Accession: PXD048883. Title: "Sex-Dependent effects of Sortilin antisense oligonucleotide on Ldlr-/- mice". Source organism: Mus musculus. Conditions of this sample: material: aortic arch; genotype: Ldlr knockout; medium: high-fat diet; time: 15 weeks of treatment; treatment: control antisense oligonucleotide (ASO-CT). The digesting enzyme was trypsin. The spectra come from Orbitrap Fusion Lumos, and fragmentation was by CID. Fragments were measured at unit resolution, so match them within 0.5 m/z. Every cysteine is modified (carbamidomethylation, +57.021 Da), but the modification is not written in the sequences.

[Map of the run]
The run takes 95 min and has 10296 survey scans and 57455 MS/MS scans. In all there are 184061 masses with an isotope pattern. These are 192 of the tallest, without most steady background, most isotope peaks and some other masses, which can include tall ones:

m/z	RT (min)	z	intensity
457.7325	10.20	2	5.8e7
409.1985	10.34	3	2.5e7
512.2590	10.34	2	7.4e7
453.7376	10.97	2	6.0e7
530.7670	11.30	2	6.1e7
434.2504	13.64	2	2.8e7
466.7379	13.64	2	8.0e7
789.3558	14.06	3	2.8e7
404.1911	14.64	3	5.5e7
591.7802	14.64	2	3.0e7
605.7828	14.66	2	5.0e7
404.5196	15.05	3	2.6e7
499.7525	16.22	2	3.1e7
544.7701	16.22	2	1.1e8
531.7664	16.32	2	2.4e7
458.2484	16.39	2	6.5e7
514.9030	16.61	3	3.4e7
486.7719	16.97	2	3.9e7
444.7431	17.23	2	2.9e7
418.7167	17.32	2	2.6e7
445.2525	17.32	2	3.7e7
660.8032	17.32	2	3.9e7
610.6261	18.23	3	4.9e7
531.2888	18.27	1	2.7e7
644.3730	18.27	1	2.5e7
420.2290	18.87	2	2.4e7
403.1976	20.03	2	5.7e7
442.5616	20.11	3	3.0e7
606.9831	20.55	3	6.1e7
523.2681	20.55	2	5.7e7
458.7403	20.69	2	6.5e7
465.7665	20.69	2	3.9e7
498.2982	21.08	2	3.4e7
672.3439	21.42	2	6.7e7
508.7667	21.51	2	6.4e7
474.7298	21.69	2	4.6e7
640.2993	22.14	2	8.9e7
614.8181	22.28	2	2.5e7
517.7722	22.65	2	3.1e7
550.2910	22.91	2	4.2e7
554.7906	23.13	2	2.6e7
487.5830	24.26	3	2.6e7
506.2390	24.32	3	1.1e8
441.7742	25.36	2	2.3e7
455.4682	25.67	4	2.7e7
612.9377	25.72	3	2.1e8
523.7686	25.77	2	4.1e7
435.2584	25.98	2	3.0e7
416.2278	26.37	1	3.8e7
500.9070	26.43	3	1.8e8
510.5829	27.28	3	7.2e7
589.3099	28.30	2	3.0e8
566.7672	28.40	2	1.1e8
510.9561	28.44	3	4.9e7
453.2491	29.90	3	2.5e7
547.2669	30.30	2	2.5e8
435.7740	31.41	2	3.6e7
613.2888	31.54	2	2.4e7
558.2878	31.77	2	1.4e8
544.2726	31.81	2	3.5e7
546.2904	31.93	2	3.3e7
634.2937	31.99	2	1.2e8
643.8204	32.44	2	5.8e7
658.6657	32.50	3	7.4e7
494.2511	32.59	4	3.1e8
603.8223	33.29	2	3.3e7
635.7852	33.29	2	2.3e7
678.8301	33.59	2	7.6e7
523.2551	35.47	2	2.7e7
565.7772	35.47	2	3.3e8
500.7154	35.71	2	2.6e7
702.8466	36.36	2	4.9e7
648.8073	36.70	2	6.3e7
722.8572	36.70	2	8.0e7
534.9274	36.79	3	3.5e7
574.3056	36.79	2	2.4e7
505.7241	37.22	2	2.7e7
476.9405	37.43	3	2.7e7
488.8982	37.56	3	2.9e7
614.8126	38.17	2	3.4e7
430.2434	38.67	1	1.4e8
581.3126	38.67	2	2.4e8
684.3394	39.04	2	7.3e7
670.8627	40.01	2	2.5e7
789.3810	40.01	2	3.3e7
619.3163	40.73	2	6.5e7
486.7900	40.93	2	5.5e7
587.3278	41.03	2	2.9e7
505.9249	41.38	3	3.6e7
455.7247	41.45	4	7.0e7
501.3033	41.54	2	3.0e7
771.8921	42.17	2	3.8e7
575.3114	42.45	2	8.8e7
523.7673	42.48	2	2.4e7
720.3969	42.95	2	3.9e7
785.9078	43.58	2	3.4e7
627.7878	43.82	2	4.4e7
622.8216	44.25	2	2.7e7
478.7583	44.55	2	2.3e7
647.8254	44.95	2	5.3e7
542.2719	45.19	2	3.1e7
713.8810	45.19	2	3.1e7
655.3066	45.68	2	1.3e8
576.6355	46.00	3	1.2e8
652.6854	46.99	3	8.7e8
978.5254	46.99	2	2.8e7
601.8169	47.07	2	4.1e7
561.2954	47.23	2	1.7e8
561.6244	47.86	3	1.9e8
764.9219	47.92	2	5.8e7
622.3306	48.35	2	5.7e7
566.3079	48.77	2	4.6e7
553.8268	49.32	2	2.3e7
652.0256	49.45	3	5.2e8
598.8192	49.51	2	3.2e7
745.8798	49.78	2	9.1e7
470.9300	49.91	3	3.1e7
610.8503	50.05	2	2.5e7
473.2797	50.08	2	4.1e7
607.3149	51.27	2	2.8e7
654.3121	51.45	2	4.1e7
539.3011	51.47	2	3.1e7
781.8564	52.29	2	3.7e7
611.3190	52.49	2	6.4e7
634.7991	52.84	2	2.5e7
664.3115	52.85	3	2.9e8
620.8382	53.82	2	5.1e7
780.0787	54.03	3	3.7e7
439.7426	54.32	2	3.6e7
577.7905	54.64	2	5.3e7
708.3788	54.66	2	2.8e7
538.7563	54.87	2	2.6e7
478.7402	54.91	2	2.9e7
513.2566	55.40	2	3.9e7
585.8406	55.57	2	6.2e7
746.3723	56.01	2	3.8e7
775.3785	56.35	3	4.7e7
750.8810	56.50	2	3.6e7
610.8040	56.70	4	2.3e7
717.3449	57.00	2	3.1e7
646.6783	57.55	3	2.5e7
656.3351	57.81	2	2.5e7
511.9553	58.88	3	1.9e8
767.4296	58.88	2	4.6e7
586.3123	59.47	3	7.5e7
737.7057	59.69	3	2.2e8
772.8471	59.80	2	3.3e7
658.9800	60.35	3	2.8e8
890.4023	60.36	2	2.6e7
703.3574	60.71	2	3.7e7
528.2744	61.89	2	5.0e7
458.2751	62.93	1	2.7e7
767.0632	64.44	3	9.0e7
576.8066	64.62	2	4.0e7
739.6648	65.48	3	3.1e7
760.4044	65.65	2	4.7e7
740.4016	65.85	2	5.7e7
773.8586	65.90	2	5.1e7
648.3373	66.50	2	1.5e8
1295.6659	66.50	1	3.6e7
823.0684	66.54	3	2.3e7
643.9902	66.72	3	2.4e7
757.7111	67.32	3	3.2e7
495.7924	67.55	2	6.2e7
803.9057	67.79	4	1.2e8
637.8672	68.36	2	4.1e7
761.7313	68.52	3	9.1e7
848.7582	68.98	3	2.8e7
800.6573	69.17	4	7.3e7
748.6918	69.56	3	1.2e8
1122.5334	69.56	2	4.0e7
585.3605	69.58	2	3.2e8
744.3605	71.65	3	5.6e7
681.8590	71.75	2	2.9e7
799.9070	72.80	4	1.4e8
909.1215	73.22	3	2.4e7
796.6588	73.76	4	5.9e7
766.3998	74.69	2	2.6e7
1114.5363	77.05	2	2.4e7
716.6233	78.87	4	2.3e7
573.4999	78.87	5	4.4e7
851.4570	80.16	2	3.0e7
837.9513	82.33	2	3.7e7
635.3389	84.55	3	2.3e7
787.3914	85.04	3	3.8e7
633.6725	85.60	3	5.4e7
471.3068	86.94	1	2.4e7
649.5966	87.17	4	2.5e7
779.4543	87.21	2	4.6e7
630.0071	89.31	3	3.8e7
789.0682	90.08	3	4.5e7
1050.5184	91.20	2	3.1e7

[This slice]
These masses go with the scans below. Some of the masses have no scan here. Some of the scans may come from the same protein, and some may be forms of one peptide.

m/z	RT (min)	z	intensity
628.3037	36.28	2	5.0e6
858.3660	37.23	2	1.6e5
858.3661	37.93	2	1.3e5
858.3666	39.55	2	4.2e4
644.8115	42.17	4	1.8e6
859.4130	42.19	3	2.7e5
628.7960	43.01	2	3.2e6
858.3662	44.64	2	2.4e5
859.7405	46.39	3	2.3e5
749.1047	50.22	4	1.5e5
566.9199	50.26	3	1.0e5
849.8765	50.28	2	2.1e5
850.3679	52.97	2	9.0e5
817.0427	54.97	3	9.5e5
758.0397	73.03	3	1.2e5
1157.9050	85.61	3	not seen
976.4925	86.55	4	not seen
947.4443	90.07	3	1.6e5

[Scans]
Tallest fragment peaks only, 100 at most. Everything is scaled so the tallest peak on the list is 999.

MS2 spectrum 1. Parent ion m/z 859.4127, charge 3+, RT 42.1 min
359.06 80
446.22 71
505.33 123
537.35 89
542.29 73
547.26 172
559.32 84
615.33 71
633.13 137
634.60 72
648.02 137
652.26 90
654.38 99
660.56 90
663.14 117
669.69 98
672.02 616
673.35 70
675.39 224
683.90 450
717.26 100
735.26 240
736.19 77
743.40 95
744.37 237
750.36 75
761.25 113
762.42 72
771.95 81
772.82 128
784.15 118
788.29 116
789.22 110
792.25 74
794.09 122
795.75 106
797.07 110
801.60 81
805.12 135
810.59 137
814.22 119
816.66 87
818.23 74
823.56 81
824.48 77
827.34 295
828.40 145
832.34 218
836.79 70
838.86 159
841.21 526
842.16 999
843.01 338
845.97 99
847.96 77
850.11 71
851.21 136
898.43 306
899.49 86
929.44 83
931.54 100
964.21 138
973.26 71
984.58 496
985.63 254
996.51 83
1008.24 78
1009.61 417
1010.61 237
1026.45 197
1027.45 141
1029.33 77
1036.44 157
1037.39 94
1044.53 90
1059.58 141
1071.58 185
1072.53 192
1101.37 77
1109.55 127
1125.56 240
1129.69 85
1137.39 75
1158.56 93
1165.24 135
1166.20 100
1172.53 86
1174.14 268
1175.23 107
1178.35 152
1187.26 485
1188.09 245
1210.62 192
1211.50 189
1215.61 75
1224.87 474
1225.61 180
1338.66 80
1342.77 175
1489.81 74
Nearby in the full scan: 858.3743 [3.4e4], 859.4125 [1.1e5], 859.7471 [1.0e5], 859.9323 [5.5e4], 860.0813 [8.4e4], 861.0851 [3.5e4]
Suggested sequence: KTETVCTFQDGALVQHQQWDGK 99%
From: Fatty acid-binding protein 5 (Fabp5, Q05816)
Peak annotations:
m/z 505.33: y4
m/z 633.13: y5
m/z 761.25: y6
m/z 898.43: y7
m/z 1026.45: y8
m/z 1125.56: y9
m/z 683.90: y12²⁺
m/z 929.44: y16²⁺
m/z 1009.61: y17²⁺
m/z 673.35: y17³⁺
m/z 1109.55: y19²⁺
m/z 1174.14: y20²⁺
m/z 1224.87: y21²⁺
m/z 359.06: b3
m/z 559.32: b5
m/z 1210.62: b10
m/z 634.60: b11²⁺
m/z 1338.66: b12
m/z 669.69: b12²⁺
m/z 1036.44: b18²⁺
m/z 1129.69: b19²⁺
m/z 1187.26: b20²⁺
m/z 615.33: y5-H2O
m/z 743.40: y6-H2O
m/z 744.37: y6-NH3
m/z 542.29: b5-NH3
m/z 762.42: y6 M+1
m/z 899.49: y7 M+1
m/z 1027.45: y8 M+1

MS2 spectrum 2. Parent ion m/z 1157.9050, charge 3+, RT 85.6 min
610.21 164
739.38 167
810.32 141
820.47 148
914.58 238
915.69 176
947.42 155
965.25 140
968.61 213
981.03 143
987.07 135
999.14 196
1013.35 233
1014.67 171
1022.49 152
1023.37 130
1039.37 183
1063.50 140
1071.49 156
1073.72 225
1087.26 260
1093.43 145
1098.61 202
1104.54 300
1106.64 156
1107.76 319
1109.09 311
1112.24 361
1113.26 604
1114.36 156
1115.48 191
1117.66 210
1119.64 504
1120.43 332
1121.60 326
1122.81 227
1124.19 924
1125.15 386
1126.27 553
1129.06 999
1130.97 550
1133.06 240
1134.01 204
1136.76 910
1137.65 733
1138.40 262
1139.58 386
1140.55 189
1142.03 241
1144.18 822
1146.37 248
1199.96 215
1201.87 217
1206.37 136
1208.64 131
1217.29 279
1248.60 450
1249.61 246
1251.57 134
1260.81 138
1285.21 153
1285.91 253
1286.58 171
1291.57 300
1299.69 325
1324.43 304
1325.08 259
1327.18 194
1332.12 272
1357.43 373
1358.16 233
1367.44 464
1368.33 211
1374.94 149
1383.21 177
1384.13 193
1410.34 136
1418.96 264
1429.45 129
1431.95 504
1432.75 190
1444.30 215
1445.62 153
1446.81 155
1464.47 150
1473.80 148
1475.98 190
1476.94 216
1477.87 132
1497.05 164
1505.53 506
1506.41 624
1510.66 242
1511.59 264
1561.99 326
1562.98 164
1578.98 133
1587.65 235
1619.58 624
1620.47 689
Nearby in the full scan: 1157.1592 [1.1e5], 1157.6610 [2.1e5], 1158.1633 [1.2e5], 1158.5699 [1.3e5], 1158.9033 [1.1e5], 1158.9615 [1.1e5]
Suggested sequence: PHDIFEANDLFENTNHTQVQSTLLALASM[Oxidation]AK 99%
From: Calponin-1 (Cnn1, Q08091)
Peak annotations:
m/z 820.47: y8
m/z 1476.94: y14
m/z 1087.26: y20²⁺
m/z 1217.29: y22²⁺
m/z 1367.44: y25²⁺
m/z 1431.95: y26²⁺
m/z 1505.53: y27²⁺
m/z 1561.99: y28²⁺
m/z 1619.58: y29²⁺
m/z 610.21: b5
m/z 739.38: b6
m/z 810.32: b7
m/z 1039.37: b9
m/z 1299.69: b11
m/z 1112.24: b19²⁺
m/z 1383.21: b24²⁺
m/z 1418.96: b25²⁺
m/z 1510.66: b27²⁺
m/z 1022.49: y19²⁺ or b9-NH3
m/z 1477.87: y14 M+1

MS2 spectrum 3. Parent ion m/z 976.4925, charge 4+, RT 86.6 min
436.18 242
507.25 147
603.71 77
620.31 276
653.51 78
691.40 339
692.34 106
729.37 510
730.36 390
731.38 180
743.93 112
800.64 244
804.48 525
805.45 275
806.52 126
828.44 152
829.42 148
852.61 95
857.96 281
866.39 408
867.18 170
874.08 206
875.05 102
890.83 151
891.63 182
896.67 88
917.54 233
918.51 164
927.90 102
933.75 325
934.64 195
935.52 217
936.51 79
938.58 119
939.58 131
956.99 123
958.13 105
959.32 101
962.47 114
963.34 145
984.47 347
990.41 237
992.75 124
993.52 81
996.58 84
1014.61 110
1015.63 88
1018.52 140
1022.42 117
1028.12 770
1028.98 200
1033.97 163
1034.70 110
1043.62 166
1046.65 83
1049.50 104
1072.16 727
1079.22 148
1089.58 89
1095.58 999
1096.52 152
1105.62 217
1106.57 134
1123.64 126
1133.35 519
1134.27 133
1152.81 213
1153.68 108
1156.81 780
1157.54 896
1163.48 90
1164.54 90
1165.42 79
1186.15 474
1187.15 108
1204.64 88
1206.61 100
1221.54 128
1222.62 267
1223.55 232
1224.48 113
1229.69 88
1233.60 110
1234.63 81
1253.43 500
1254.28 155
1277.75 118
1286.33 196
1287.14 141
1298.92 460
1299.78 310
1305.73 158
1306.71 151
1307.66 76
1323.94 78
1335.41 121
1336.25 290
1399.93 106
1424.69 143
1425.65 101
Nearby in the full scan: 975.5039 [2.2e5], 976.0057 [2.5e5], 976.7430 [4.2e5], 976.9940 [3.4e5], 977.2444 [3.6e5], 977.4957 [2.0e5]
Suggested sequence: YGVKPHDIFEANDLFENTNHTQVQSTLLALASMAK 99%
From: Calponin-1 (Cnn1, Q08091)
Peak annotations:
m/z 436.18: y4
m/z 507.25: y5
m/z 620.31: y6
m/z 691.40: y7
m/z 804.48: y8
m/z 917.54: y9
m/z 1018.52: y10
m/z 1105.62: y11
m/z 1233.60: y12
m/z 1014.61: y19²⁺
m/z 1079.22: y20²⁺
m/z 1323.94: y24²⁺
m/z 743.93: b13²⁺
m/z 874.08: b15²⁺
m/z 938.58: b16²⁺
m/z 1286.33: b22²⁺
m/z 1399.93: b24²⁺
m/z 933.75: b24³⁺
m/z 1095.58: b29³⁺
m/z 1156.81: b31³⁺
m/z 1152.81: y21²⁺ or y31³⁺
m/z 692.34: y7 M+1
m/z 805.45: y8 M+1
m/z 918.51: y9 M+1
m/z 1106.57: y11 M+1
m/z 1234.63: y12 M+1

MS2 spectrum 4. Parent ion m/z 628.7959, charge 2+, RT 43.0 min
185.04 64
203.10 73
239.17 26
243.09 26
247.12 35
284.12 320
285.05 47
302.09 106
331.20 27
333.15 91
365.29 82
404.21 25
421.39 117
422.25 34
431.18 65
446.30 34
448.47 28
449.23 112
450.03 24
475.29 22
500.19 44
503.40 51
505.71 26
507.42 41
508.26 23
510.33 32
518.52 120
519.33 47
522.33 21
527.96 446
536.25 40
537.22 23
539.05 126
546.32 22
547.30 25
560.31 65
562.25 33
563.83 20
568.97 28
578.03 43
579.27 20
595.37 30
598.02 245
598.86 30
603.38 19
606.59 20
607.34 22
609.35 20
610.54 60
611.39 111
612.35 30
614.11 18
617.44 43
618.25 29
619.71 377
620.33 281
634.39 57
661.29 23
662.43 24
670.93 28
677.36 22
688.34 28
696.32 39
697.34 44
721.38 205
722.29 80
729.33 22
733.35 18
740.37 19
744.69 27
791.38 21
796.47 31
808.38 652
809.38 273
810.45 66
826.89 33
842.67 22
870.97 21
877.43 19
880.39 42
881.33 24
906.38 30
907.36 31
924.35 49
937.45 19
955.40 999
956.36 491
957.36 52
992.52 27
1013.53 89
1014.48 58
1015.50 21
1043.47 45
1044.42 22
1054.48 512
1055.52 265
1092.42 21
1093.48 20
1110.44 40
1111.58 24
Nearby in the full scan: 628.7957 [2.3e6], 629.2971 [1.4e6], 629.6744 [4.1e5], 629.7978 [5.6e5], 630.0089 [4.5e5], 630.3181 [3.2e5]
Suggested sequence: TTVFSCN[Deamidated]LGEK 95%
From: Fatty acid-binding protein 5 (Fabp5, Q05816)
Peak annotations:
m/z 333.15: y3
m/z 446.30: y4
m/z 721.38: y6
m/z 808.38: y7
m/z 955.40: y8
m/z 1054.48: y9
m/z 527.96: y9²⁺
m/z 203.10: b2
m/z 302.09: b3
m/z 449.23: b4
m/z 536.25: b5
m/z 696.32: b6
m/z 924.35: b8
m/z 1110.44: b10
m/z 937.45: y8-H2O
m/z 185.04: b2-H2O
m/z 284.12: b3-H2O
m/z 431.18: b4-H2O
m/z 906.38: b8-H2O
m/z 907.36: b8-NH3
m/z 1092.42: b10-H2O
m/z 619.71: precursor-H2O²⁺
m/z 450.03: b4 M+1
m/z 722.29: y6 M+1
m/z 809.38: y7 M+1
m/z 956.36: y8 M+1
m/z 1055.52: y9 M+1
m/z 1111.58: b10 M+1

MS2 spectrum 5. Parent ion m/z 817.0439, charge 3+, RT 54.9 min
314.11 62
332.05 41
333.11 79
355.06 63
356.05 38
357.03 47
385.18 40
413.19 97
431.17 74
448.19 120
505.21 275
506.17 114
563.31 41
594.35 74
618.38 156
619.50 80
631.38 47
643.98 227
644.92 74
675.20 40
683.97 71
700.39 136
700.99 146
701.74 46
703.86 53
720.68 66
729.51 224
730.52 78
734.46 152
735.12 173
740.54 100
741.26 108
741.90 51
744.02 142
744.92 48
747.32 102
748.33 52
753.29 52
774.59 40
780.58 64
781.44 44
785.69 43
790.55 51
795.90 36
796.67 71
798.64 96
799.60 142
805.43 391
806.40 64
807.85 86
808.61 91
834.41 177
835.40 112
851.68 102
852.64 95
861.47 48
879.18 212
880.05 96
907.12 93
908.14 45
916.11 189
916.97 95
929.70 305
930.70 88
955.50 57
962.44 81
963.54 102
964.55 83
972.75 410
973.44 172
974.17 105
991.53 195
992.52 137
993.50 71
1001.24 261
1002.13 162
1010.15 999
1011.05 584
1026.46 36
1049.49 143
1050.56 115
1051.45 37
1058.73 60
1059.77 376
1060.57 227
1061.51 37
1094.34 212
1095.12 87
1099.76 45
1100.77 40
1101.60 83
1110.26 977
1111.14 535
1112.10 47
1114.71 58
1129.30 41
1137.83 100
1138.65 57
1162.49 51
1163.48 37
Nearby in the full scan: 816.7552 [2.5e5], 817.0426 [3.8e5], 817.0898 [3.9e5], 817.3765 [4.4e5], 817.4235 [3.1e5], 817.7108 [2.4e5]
Relative to scan 1, the neutral mass is about 127.11 Da lighter. The peaks in common include that scan's y4, y8, y12²⁺ and y16²⁺. Moved by the same mass, divided by the ion's charge: scan 1's b18²⁺ to 972.75 (b17²⁺ here), y20²⁺ to 1110.26 (y19²⁺ here).
Suggested sequence: TETVCTFQ[Deamidated]DGALVQHQQWDGK 80%
From: Fatty acid-binding protein 5 (Fabp5, Q05816), if the peptide is right
Peak annotations:
m/z 505.21: y4
m/z 1026.46: y8
m/z 683.97: y12²⁺
m/z 741.26: y13²⁺
m/z 929.70: y16²⁺
m/z 1010.15: y17²⁺
m/z 1059.77: y18²⁺
m/z 1110.26: y19²⁺
m/z 740.54: y19³⁺
m/z 332.05: b3
m/z 431.17: b4
m/z 972.75: b17²⁺
m/z 314.11: b3-H2O
m/z 413.19: b4-H2O
m/z 506.17: y4 M+1

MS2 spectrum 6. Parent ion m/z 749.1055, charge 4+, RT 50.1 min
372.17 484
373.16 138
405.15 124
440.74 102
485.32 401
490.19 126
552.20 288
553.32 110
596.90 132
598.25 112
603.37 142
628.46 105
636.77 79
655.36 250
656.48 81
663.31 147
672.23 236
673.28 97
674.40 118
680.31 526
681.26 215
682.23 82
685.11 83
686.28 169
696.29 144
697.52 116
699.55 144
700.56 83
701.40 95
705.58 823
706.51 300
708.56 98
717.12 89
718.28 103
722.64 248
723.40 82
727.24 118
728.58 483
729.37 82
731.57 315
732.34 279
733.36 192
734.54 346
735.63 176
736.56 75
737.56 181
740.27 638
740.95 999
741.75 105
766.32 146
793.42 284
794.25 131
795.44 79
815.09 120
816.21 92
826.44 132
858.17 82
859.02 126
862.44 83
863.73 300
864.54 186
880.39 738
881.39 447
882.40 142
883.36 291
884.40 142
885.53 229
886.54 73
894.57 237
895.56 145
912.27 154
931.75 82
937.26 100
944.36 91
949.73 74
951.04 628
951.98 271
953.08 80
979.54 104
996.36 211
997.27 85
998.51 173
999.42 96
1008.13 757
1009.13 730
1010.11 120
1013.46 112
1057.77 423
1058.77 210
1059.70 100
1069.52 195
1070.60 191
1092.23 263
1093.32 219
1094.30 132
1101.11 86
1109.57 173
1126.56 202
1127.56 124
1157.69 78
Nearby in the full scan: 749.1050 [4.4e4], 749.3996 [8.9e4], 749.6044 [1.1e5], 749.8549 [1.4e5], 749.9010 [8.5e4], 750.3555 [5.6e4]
Suggested sequence: RQIFEPGLGM[Oxidation]EHCDTLNVSLQM[Oxidation]GSNK 99%
From: Calponin-1 (Cnn1, Q08091)
Peak annotations:
m/z 405.15: y4
m/z 552.20: y5
m/z 680.31: y6
m/z 793.42: y7
m/z 880.39: y8
m/z 979.54: y9
m/z 674.40: b5
m/z 894.57: b15²⁺
m/z 951.04: b16²⁺
m/z 1008.13: b17²⁺
m/z 1057.77: b18²⁺
m/z 705.58: b18³⁺
m/z 1101.11: b19²⁺
m/z 734.54: b19³⁺
m/z 1157.69: b20²⁺
m/z 863.73: b22³⁺
m/z 949.73: b25³⁺
m/z 998.51: b9 or y17²⁺
m/z 553.32: y5 M+1
m/z 681.26: y6 M+1
m/z 794.25: y7 M+1
m/z 881.39: y8 M+1

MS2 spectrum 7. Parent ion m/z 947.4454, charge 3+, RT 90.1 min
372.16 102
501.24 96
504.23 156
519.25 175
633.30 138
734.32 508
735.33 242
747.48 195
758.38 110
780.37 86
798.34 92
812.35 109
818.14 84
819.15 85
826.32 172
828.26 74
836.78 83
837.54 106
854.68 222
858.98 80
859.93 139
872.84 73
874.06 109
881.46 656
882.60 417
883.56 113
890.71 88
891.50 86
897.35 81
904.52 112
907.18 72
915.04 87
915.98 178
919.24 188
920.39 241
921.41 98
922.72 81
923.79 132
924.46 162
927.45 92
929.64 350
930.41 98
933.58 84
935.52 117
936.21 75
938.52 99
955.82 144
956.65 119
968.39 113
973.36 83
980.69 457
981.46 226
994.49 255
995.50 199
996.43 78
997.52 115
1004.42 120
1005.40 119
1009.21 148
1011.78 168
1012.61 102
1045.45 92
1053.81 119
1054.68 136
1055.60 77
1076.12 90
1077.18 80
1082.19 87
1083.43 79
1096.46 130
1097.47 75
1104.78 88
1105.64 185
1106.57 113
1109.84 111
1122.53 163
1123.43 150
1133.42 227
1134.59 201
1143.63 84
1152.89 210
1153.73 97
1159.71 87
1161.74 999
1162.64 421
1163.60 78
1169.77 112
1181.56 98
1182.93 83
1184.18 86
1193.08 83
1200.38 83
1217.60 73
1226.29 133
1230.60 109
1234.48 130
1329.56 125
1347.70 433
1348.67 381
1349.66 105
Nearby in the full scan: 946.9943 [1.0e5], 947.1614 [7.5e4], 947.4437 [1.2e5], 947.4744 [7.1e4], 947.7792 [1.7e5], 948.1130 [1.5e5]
Suggested sequence: EFLEPDSWETLDQQQLFTEDELK 99%
From: Nucleobindin-2 (Nucb2, P81117)
Peak annotations:
m/z 504.23: y4
m/z 633.30: y5
m/z 734.32: y6
m/z 881.46: y7
m/z 994.49: y8
m/z 1122.53: y9
m/z 747.48: y12²⁺
m/z 854.68: y14²⁺
m/z 919.24: y15²⁺
m/z 1161.74: y19²⁺
m/z 1226.29: y20²⁺
m/z 519.25: b4
m/z 1004.42: b8
m/z 1133.42: b9
m/z 1234.48: b10
m/z 859.93: b14²⁺
m/z 980.69: b16²⁺
m/z 501.24: b4-H2O
m/z 1329.56: b11-H2O
m/z 372.16: b3-H2O or y3-NH3
m/z 1347.70: b22²⁺ or b11
m/z 735.33: y6 M+1
m/z 882.60: y7 M+1
m/z 995.50: y8 M+1
m/z 1134.59: b9 M+1

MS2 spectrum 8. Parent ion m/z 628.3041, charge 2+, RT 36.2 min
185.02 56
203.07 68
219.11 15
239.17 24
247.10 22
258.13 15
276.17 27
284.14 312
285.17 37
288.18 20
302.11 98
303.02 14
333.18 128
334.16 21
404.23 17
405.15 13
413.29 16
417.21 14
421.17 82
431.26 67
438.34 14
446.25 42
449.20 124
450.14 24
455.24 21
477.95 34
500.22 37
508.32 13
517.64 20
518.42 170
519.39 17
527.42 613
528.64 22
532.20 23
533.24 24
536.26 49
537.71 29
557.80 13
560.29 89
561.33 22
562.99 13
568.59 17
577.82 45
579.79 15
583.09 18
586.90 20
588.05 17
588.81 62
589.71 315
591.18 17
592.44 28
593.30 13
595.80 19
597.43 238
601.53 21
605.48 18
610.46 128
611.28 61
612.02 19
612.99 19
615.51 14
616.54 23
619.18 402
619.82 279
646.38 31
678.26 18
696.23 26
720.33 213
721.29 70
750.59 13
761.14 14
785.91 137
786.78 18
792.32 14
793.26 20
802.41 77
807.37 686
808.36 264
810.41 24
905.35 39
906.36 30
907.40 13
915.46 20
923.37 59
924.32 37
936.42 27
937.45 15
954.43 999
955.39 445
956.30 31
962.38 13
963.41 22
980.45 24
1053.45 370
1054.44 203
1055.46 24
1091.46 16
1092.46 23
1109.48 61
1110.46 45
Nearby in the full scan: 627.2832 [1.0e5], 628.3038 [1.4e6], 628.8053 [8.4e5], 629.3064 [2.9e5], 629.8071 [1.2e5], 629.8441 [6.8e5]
Compared with scan 4, this peptide measures about 0.98 Da lighter. Shared peaks include scan 4's b2, b3, b4, b5, b6, y3 and y4.
Suggested sequence: TTVFSCNLGEK 99%
From: Fatty acid-binding protein 5 (Fabp5, Q05816)
Peak annotations:
m/z 276.17: y2
m/z 333.18: y3
m/z 446.25: y4
m/z 560.29: y5
m/z 720.33: y6
m/z 807.37: y7
m/z 954.43: y8
m/z 1053.45: y9
m/z 527.42: y9²⁺
m/z 577.82: y10²⁺
m/z 203.07: b2
m/z 302.11: b3
m/z 449.20: b4
m/z 536.26: b5
m/z 696.23: b6
m/z 810.41: b7
m/z 923.37: b8
m/z 980.45: b9
m/z 1109.48: b10
m/z 936.42: y8-H2O
m/z 518.42: y9-H2O²⁺
m/z 185.02: b2-H2O
m/z 284.14: b3-H2O
m/z 431.26: b4-H2O
m/z 905.35: b8-H2O
m/z 963.41: b9-NH3
m/z 1092.46: b10-NH3
m/z 421.17: a4
m/z 619.18: precursor-H2O²⁺
m/z 450.14: b4 M+1
m/z 561.33: y5 M+1
m/z 721.29: y6 M+1
m/z 808.36: y7 M+1
m/z 924.32: b8 M+1
m/z 955.39: y8 M+1
m/z 1054.44: y9 M+1
m/z 1110.46: b10 M+1

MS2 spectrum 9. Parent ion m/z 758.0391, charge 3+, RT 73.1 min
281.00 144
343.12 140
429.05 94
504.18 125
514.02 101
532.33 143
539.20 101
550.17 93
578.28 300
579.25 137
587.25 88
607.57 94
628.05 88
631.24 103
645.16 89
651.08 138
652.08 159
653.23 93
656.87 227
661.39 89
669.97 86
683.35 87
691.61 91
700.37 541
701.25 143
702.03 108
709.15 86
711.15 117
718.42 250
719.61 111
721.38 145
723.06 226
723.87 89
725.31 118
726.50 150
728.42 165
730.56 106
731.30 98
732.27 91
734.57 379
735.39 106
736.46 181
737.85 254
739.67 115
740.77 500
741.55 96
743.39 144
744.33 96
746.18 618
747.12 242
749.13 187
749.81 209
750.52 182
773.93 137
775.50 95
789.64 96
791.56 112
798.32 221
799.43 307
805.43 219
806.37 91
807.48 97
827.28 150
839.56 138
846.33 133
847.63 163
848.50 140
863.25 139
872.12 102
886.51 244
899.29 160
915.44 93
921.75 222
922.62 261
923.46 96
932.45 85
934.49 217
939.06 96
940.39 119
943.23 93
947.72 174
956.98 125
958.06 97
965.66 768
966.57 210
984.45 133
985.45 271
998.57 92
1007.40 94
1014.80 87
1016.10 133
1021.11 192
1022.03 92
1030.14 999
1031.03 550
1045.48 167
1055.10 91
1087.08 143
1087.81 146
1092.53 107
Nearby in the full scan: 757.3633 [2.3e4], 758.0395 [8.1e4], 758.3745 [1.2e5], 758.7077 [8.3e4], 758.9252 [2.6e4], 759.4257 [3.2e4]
Suggested sequence: VNESTQN[Deamidated]WHQLENIGNFIK 85%; else VNESTQ[Deamidated]NWHQLENIGNFIK 10%
Positional isomers that this scan does not fully resolve.
From: Calponin-1 (Cnn1, Q08091)
Peak annotations (best match):
m/z 578.28: y5
m/z 805.43: y7
m/z 934.49: y8
m/z 656.87: y11²⁺
m/z 807.48: y13²⁺
m/z 965.66: y16²⁺
m/z 1030.14: y17²⁺
m/z 1087.08: y18²⁺
m/z 343.12: b3
m/z 669.97: b11²⁺
m/z 734.57: b12²⁺
m/z 791.56: b13²⁺
m/z 579.25: y5 M+1
m/z 806.37: y7 M+1

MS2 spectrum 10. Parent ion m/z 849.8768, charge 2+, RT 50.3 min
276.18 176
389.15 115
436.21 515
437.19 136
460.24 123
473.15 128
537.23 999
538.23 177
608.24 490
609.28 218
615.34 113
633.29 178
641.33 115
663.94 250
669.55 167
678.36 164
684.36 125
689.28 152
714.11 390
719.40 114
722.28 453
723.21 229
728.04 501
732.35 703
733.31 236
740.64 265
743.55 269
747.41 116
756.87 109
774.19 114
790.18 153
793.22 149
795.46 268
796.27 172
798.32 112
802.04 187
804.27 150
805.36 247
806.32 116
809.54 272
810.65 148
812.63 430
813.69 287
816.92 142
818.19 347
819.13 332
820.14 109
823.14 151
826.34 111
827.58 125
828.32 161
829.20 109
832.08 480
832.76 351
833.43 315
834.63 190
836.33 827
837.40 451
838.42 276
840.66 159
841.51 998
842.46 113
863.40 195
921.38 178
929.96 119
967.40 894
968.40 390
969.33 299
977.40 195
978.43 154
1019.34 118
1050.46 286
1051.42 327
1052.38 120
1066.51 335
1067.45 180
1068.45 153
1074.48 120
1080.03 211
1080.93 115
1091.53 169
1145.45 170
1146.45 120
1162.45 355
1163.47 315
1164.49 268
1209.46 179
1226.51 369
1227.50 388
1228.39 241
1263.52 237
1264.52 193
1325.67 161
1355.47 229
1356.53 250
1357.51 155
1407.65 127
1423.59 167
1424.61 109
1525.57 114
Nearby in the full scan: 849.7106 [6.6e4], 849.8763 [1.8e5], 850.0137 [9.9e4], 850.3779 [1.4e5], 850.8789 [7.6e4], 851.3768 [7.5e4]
Suggested sequence: MIVECVMNNATCTR 99%
From: Fatty acid-binding protein 5 (Fabp5, Q05816)
Peak annotations:
m/z 276.18: y2
m/z 436.21: y3
m/z 537.23: y4
m/z 608.24: y5
m/z 722.28: y6
m/z 836.33: y7
m/z 967.40: y8
m/z 1066.51: y9
m/z 1226.51: y10
m/z 1355.47: y11
m/z 678.36: y11²⁺
m/z 728.04: y12²⁺
m/z 473.15: b4
m/z 633.29: b5
m/z 732.35: b6
m/z 863.40: b7
m/z 977.40: b8
m/z 1091.53: b9
m/z 1162.45: b10
m/z 1263.52: b11
m/z 1423.59: b12
m/z 1209.46: y10-NH3
m/z 615.34: b5-H2O
m/z 1074.48: b9-NH3
m/z 1145.45: b10-NH3
m/z 437.19: y3 M+1
m/z 538.23: y4 M+1
m/z 609.28: y5 M+1
m/z 723.21: y6 M+1
m/z 733.31: b6 M+1
m/z 837.40: y7 M+1
m/z 968.40: y8 M+1
m/z 978.43: b8 M+1
m/z 1067.45: y9 M+1
m/z 1146.45: b10-NH3 M+1
m/z 1163.47: b10 M+1
m/z 1264.52: b11 M+1
m/z 1424.61: b12 M+1

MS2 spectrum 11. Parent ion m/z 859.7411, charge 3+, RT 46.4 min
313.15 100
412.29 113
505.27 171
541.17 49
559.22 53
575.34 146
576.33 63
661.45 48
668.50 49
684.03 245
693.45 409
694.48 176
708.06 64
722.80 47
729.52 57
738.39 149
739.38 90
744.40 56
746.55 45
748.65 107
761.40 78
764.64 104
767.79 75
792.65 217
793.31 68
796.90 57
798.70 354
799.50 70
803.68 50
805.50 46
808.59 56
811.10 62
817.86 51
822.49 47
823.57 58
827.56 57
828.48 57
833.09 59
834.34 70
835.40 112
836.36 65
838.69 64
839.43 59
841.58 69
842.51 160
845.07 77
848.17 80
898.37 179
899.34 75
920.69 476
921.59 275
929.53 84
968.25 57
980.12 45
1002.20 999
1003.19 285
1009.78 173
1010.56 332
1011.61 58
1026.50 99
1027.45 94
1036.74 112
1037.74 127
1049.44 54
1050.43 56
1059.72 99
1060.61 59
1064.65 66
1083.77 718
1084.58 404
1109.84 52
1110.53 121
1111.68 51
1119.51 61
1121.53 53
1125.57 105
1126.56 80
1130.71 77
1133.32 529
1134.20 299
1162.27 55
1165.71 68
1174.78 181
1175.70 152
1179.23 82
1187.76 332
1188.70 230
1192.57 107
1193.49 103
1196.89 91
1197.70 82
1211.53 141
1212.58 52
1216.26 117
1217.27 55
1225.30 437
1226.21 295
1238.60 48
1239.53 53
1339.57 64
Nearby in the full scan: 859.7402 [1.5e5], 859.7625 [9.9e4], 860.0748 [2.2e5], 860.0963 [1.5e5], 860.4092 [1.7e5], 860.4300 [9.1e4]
Against scan 1, this peptide measures about 0.99 Da heavier. Shared peaks include scan 1's b5, y4, y6, y7, y8, y9, y12²⁺ and y21²⁺.
Suggested sequence: KTETVCTFQ[Deamidated]DGALVQHQQWDGK 70%; else KTETVCTFQDGALVQ[Deamidated]HQQWDGK 10%
Positional isomers that this scan does not fully resolve.
From: Fatty acid-binding protein 5 (Fabp5, Q05816)
Peak annotations (best match):
m/z 505.27: y4
m/z 761.40: y6
m/z 898.37: y7
m/z 1026.50: y8
m/z 1125.57: y9
m/z 1238.60: y10
m/z 684.03: y12²⁺
m/z 1059.72: y18²⁺
m/z 1174.78: y20²⁺
m/z 1225.30: y21²⁺
m/z 559.22: b5
m/z 1211.53: b10
m/z 1339.57: b12
m/z 1187.76: b20²⁺
m/z 1216.26: b21²⁺ or y21-H2O²⁺
m/z 899.34: y7 M+1
m/z 1126.56: y9 M+1
m/z 1212.58: b10 M+1

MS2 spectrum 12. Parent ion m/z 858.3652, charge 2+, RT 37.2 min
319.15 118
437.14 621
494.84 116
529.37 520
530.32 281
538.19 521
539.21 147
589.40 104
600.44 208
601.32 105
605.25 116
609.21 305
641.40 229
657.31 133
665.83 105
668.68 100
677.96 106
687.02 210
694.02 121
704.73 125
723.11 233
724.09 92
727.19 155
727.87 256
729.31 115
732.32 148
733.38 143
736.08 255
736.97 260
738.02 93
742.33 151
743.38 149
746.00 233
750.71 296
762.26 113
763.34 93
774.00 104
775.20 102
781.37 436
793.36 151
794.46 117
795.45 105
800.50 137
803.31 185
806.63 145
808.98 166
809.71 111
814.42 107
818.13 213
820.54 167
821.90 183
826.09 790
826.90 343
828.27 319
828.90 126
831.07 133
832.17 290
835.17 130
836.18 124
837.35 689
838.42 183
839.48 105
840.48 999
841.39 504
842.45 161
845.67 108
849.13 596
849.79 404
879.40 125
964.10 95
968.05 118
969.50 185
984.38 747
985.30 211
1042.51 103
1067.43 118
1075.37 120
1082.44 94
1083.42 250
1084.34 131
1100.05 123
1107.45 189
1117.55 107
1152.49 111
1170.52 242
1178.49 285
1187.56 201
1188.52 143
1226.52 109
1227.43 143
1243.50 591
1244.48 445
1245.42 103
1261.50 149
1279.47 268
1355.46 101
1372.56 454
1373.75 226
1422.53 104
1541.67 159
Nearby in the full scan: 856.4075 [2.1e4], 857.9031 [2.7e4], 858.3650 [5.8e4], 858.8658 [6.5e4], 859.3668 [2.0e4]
Suggested sequence: not identified

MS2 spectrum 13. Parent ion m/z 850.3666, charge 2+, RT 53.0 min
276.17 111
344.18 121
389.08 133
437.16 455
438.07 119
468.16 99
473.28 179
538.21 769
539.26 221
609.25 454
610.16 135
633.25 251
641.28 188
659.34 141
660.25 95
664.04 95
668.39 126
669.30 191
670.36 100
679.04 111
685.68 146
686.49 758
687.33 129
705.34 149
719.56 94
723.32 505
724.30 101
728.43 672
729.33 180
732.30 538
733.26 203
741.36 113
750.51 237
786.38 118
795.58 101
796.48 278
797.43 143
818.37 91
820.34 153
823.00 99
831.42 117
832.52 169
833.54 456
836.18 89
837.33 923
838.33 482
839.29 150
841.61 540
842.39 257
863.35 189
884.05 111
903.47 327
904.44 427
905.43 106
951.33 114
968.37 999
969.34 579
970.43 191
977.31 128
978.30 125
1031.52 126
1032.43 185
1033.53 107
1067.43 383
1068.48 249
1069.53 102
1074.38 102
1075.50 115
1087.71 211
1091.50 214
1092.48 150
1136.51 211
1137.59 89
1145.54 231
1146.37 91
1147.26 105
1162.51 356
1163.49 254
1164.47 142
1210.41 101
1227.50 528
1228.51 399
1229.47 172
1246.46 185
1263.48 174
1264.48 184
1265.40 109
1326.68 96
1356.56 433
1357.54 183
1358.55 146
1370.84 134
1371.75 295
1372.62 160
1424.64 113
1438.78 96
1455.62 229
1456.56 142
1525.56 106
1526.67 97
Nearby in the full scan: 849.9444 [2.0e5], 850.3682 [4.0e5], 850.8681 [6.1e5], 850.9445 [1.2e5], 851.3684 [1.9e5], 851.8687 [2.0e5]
Relative to scan 10, this peptide measures about 0.98 Da heavier. The peaks in common include that scan's b4, b5, b6, b7, b8, y2 and y12²⁺.
Suggested sequence: MIVECVMNN[Deamidated]ATCTR 80%
From: Fatty acid-binding protein 5 (Fabp5, Q05816), if the peptide is right
Peak annotations:
m/z 276.17: y2
m/z 723.32: y6
m/z 837.33: y7
m/z 968.37: y8
m/z 1067.43: y9
m/z 1227.50: y10
m/z 1356.56: y11
m/z 1455.62: y12
m/z 728.43: y12²⁺
m/z 344.18: b3
m/z 473.28: b4
m/z 633.25: b5
m/z 732.30: b6
m/z 863.35: b7
m/z 977.31: b8
m/z 1264.48: b11
m/z 1424.64: b12
m/z 1525.56: b13
m/z 820.34: y7-NH3
m/z 951.33: y8-NH3
m/z 1210.41: y10-NH3
m/z 1074.38: b9-H2O
m/z 1145.54: b10-H2O
m/z 1246.46: b11-H2O
m/z 841.61: precursor-H2O²⁺
m/z 724.30: y6 M+1
m/z 733.26: b6 M+1
m/z 838.33: y7 M+1
m/z 969.34: y8 M+1
m/z 1068.48: y9 M+1
m/z 1146.37: b10-H2O M+1
m/z 1228.51: y10 M+1
m/z 1265.40: b11 M+1
m/z 1357.54: y11 M+1
m/z 1456.56: y12 M+1
m/z 1526.67: b13 M+1

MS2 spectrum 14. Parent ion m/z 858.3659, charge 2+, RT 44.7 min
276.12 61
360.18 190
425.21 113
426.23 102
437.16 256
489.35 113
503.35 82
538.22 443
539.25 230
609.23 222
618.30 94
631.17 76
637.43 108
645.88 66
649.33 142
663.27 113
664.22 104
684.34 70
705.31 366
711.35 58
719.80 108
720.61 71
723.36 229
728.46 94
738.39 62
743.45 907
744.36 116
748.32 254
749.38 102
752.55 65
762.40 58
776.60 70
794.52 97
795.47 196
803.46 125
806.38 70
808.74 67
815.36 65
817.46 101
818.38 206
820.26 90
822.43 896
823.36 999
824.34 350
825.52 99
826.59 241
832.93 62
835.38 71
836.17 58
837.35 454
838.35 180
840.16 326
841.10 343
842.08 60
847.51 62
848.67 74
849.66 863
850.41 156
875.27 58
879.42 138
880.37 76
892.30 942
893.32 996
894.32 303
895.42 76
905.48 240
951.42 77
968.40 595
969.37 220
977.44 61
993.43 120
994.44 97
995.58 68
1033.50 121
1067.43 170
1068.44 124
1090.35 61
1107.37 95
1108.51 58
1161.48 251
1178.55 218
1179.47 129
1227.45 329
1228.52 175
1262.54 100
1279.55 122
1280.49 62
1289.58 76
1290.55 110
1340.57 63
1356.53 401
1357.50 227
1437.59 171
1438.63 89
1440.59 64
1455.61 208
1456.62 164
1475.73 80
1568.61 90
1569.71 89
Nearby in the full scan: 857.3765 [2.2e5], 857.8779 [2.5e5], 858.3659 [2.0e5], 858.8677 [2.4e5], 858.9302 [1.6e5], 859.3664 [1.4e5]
Suggested sequence: M[Oxidation]IVECVMNN[Deamidated]ATCTR 35%; else M[Oxidation]IVECVMNNATCTR[Deamidated] 15%
Positional isomers that this scan does not fully resolve.
From: Fatty acid-binding protein 5 (Fabp5, Q05816), if the peptide is right
Peak annotations (best match):
m/z 276.12: y2
m/z 723.36: y6
m/z 837.35: y7
m/z 968.40: y8
m/z 1067.43: y9
m/z 1227.45: y10
m/z 1356.53: y11
m/z 1455.61: y12
m/z 728.46: y12²⁺
m/z 1568.61: y13
m/z 360.18: b3
m/z 489.35: b4
m/z 649.33: b5
m/z 748.32: b6
m/z 879.42: b7
m/z 993.43: b8
m/z 1280.49: b11
m/z 1440.59: b12
m/z 705.31: y6-H2O
m/z 951.42: y8-NH3
m/z 1437.59: y12-H2O
m/z 631.17: b5-H2O
m/z 1090.35: b9-H2O
m/z 1161.48: b10-H2O
m/z 1262.54: b11-H2O
m/z 849.66: precursor-H2O²⁺
m/z 749.38: b6 M+1
m/z 838.35: y7 M+1
m/z 880.37: b7 M+1
m/z 969.37: y8 M+1
m/z 994.44: b8 M+1
m/z 1068.44: y9 M+1
m/z 1228.52: y10 M+1
m/z 1357.50: y11 M+1
m/z 1438.63: y12-H2O M+1
m/z 1456.62: y12 M+1
m/z 1569.71: y13 M+1

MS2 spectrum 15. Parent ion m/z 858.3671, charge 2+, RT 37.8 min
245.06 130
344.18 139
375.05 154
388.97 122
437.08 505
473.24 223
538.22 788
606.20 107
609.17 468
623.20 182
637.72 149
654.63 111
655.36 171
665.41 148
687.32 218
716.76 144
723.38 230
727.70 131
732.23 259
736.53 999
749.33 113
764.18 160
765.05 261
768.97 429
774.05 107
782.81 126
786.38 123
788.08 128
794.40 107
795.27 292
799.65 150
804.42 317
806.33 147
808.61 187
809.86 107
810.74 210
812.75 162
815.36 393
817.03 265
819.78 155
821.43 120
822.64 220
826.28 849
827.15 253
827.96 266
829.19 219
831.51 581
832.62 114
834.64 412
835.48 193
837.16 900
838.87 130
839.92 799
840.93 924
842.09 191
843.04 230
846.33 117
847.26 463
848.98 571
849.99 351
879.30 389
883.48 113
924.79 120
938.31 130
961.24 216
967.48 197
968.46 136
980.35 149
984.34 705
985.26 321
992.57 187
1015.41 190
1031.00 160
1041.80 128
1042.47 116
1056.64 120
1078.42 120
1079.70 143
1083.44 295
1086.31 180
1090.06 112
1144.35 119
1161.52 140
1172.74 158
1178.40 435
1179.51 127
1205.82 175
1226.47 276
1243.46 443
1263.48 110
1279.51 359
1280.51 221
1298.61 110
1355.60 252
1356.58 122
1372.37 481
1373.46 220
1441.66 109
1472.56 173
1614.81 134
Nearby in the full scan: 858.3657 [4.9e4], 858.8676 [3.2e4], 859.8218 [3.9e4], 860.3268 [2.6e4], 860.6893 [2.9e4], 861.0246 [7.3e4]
Suggested sequence: MIVECVM[Oxidation]NN[Deamidated]ATCTR 40%; else MIVECVM[Oxidation]NNATCTR[Deamidated] 10%
Positional isomers that this scan does not fully resolve.
From: Fatty acid-binding protein 5 (Fabp5, Q05816), if the peptide is right
Peak annotations (best match):
m/z 723.38: y6
m/z 837.16: y7
m/z 984.34: y8
m/z 1083.44: y9
m/z 1243.46: y10
m/z 1372.37: y11
m/z 736.53: y12²⁺
m/z 245.06: b2
m/z 344.18: b3
m/z 473.24: b4
m/z 732.23: b6
m/z 879.30: b7
m/z 1263.48: b11-NH3
m/z 848.98: precursor-H2O²⁺
m/z 985.26: y8 M+1
m/z 1373.46: y11 M+1

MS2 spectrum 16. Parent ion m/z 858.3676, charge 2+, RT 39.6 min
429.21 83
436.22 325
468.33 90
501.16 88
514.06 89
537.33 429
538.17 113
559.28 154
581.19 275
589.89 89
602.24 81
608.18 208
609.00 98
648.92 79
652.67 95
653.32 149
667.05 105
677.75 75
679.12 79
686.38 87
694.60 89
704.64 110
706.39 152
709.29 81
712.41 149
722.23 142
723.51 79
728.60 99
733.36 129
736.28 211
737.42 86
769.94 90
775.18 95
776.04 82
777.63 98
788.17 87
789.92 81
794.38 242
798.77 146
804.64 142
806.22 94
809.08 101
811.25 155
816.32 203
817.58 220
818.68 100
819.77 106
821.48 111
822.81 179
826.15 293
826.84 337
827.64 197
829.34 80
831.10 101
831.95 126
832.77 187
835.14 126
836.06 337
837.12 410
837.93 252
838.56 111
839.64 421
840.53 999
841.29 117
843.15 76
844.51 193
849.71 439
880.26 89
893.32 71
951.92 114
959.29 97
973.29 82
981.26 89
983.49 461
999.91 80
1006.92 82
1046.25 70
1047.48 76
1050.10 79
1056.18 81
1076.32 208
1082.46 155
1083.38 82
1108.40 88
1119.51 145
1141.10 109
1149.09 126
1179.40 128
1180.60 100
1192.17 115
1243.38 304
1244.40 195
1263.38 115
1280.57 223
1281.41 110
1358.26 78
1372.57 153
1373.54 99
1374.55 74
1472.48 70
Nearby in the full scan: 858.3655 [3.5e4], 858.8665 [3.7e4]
Suggested sequence: no confident match

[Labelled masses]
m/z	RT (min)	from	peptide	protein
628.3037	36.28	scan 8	TTVFSCNLGEK	Fabp5
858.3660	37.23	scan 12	no label	-
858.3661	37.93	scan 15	MIVECVM[Oxidation]NN[Deamidated]ATCTR (only a guess)	Fabp5, if the peptide is right
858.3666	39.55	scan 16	no label	-
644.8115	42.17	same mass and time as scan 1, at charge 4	KTETVCTFQDGALVQHQQWDGK	Fabp5
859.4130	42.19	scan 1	KTETVCTFQDGALVQHQQWDGK	Fabp5
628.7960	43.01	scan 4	TTVFSCN[Deamidated]LGEK	Fabp5
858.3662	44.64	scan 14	M[Oxidation]IVECVMNN[Deamidated]ATCTR (only a guess)	Fabp5, if the peptide is right
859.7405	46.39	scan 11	KTETVCTFQ[Deamidated]DGALVQHQQWDGK (site uncertain)	Fabp5
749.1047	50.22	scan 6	RQIFEPGLGM[Oxidation]EHCDTLNVSLQM[Oxidation]GSNK	Cnn1
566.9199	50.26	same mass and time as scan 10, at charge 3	MIVECVMNNATCTR	Fabp5
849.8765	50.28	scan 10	MIVECVMNNATCTR	Fabp5
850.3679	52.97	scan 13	MIVECVMNN[Deamidated]ATCTR (uncertain)	Fabp5, if the peptide is right
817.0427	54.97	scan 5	TETVCTFQ[Deamidated]DGALVQHQQWDGK (uncertain)	Fabp5, if the peptide is right
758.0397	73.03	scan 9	VNESTQN[Deamidated]WHQLENIGNFIK (site uncertain)	Cnn1
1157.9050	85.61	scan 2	PHDIFEANDLFENTNHTQVQSTLLALASM[Oxidation]AK	Cnn1
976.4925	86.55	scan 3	YGVKPHDIFEANDLFENTNHTQVQSTLLALASMAK	Cnn1
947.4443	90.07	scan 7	EFLEPDSWETLDQQQLFTEDELK	Nucb2

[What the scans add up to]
- Scans 1, 4, 8, 10 and 11: 3 peptides of Fatty acid-binding protein 5 (Fabp5, Q05816). These scans cover residues 62-72, 82-103 and 116-129 of its 135 residues. Scans 5, 13, 14 and 15 may belong here too.
- Scans 2, 3, 6 and 9: 4 peptides of Calponin-1 (Cnn1, Q08091). These scans cover residues 75-93, 98-132 and 226-251 of its 297 residues.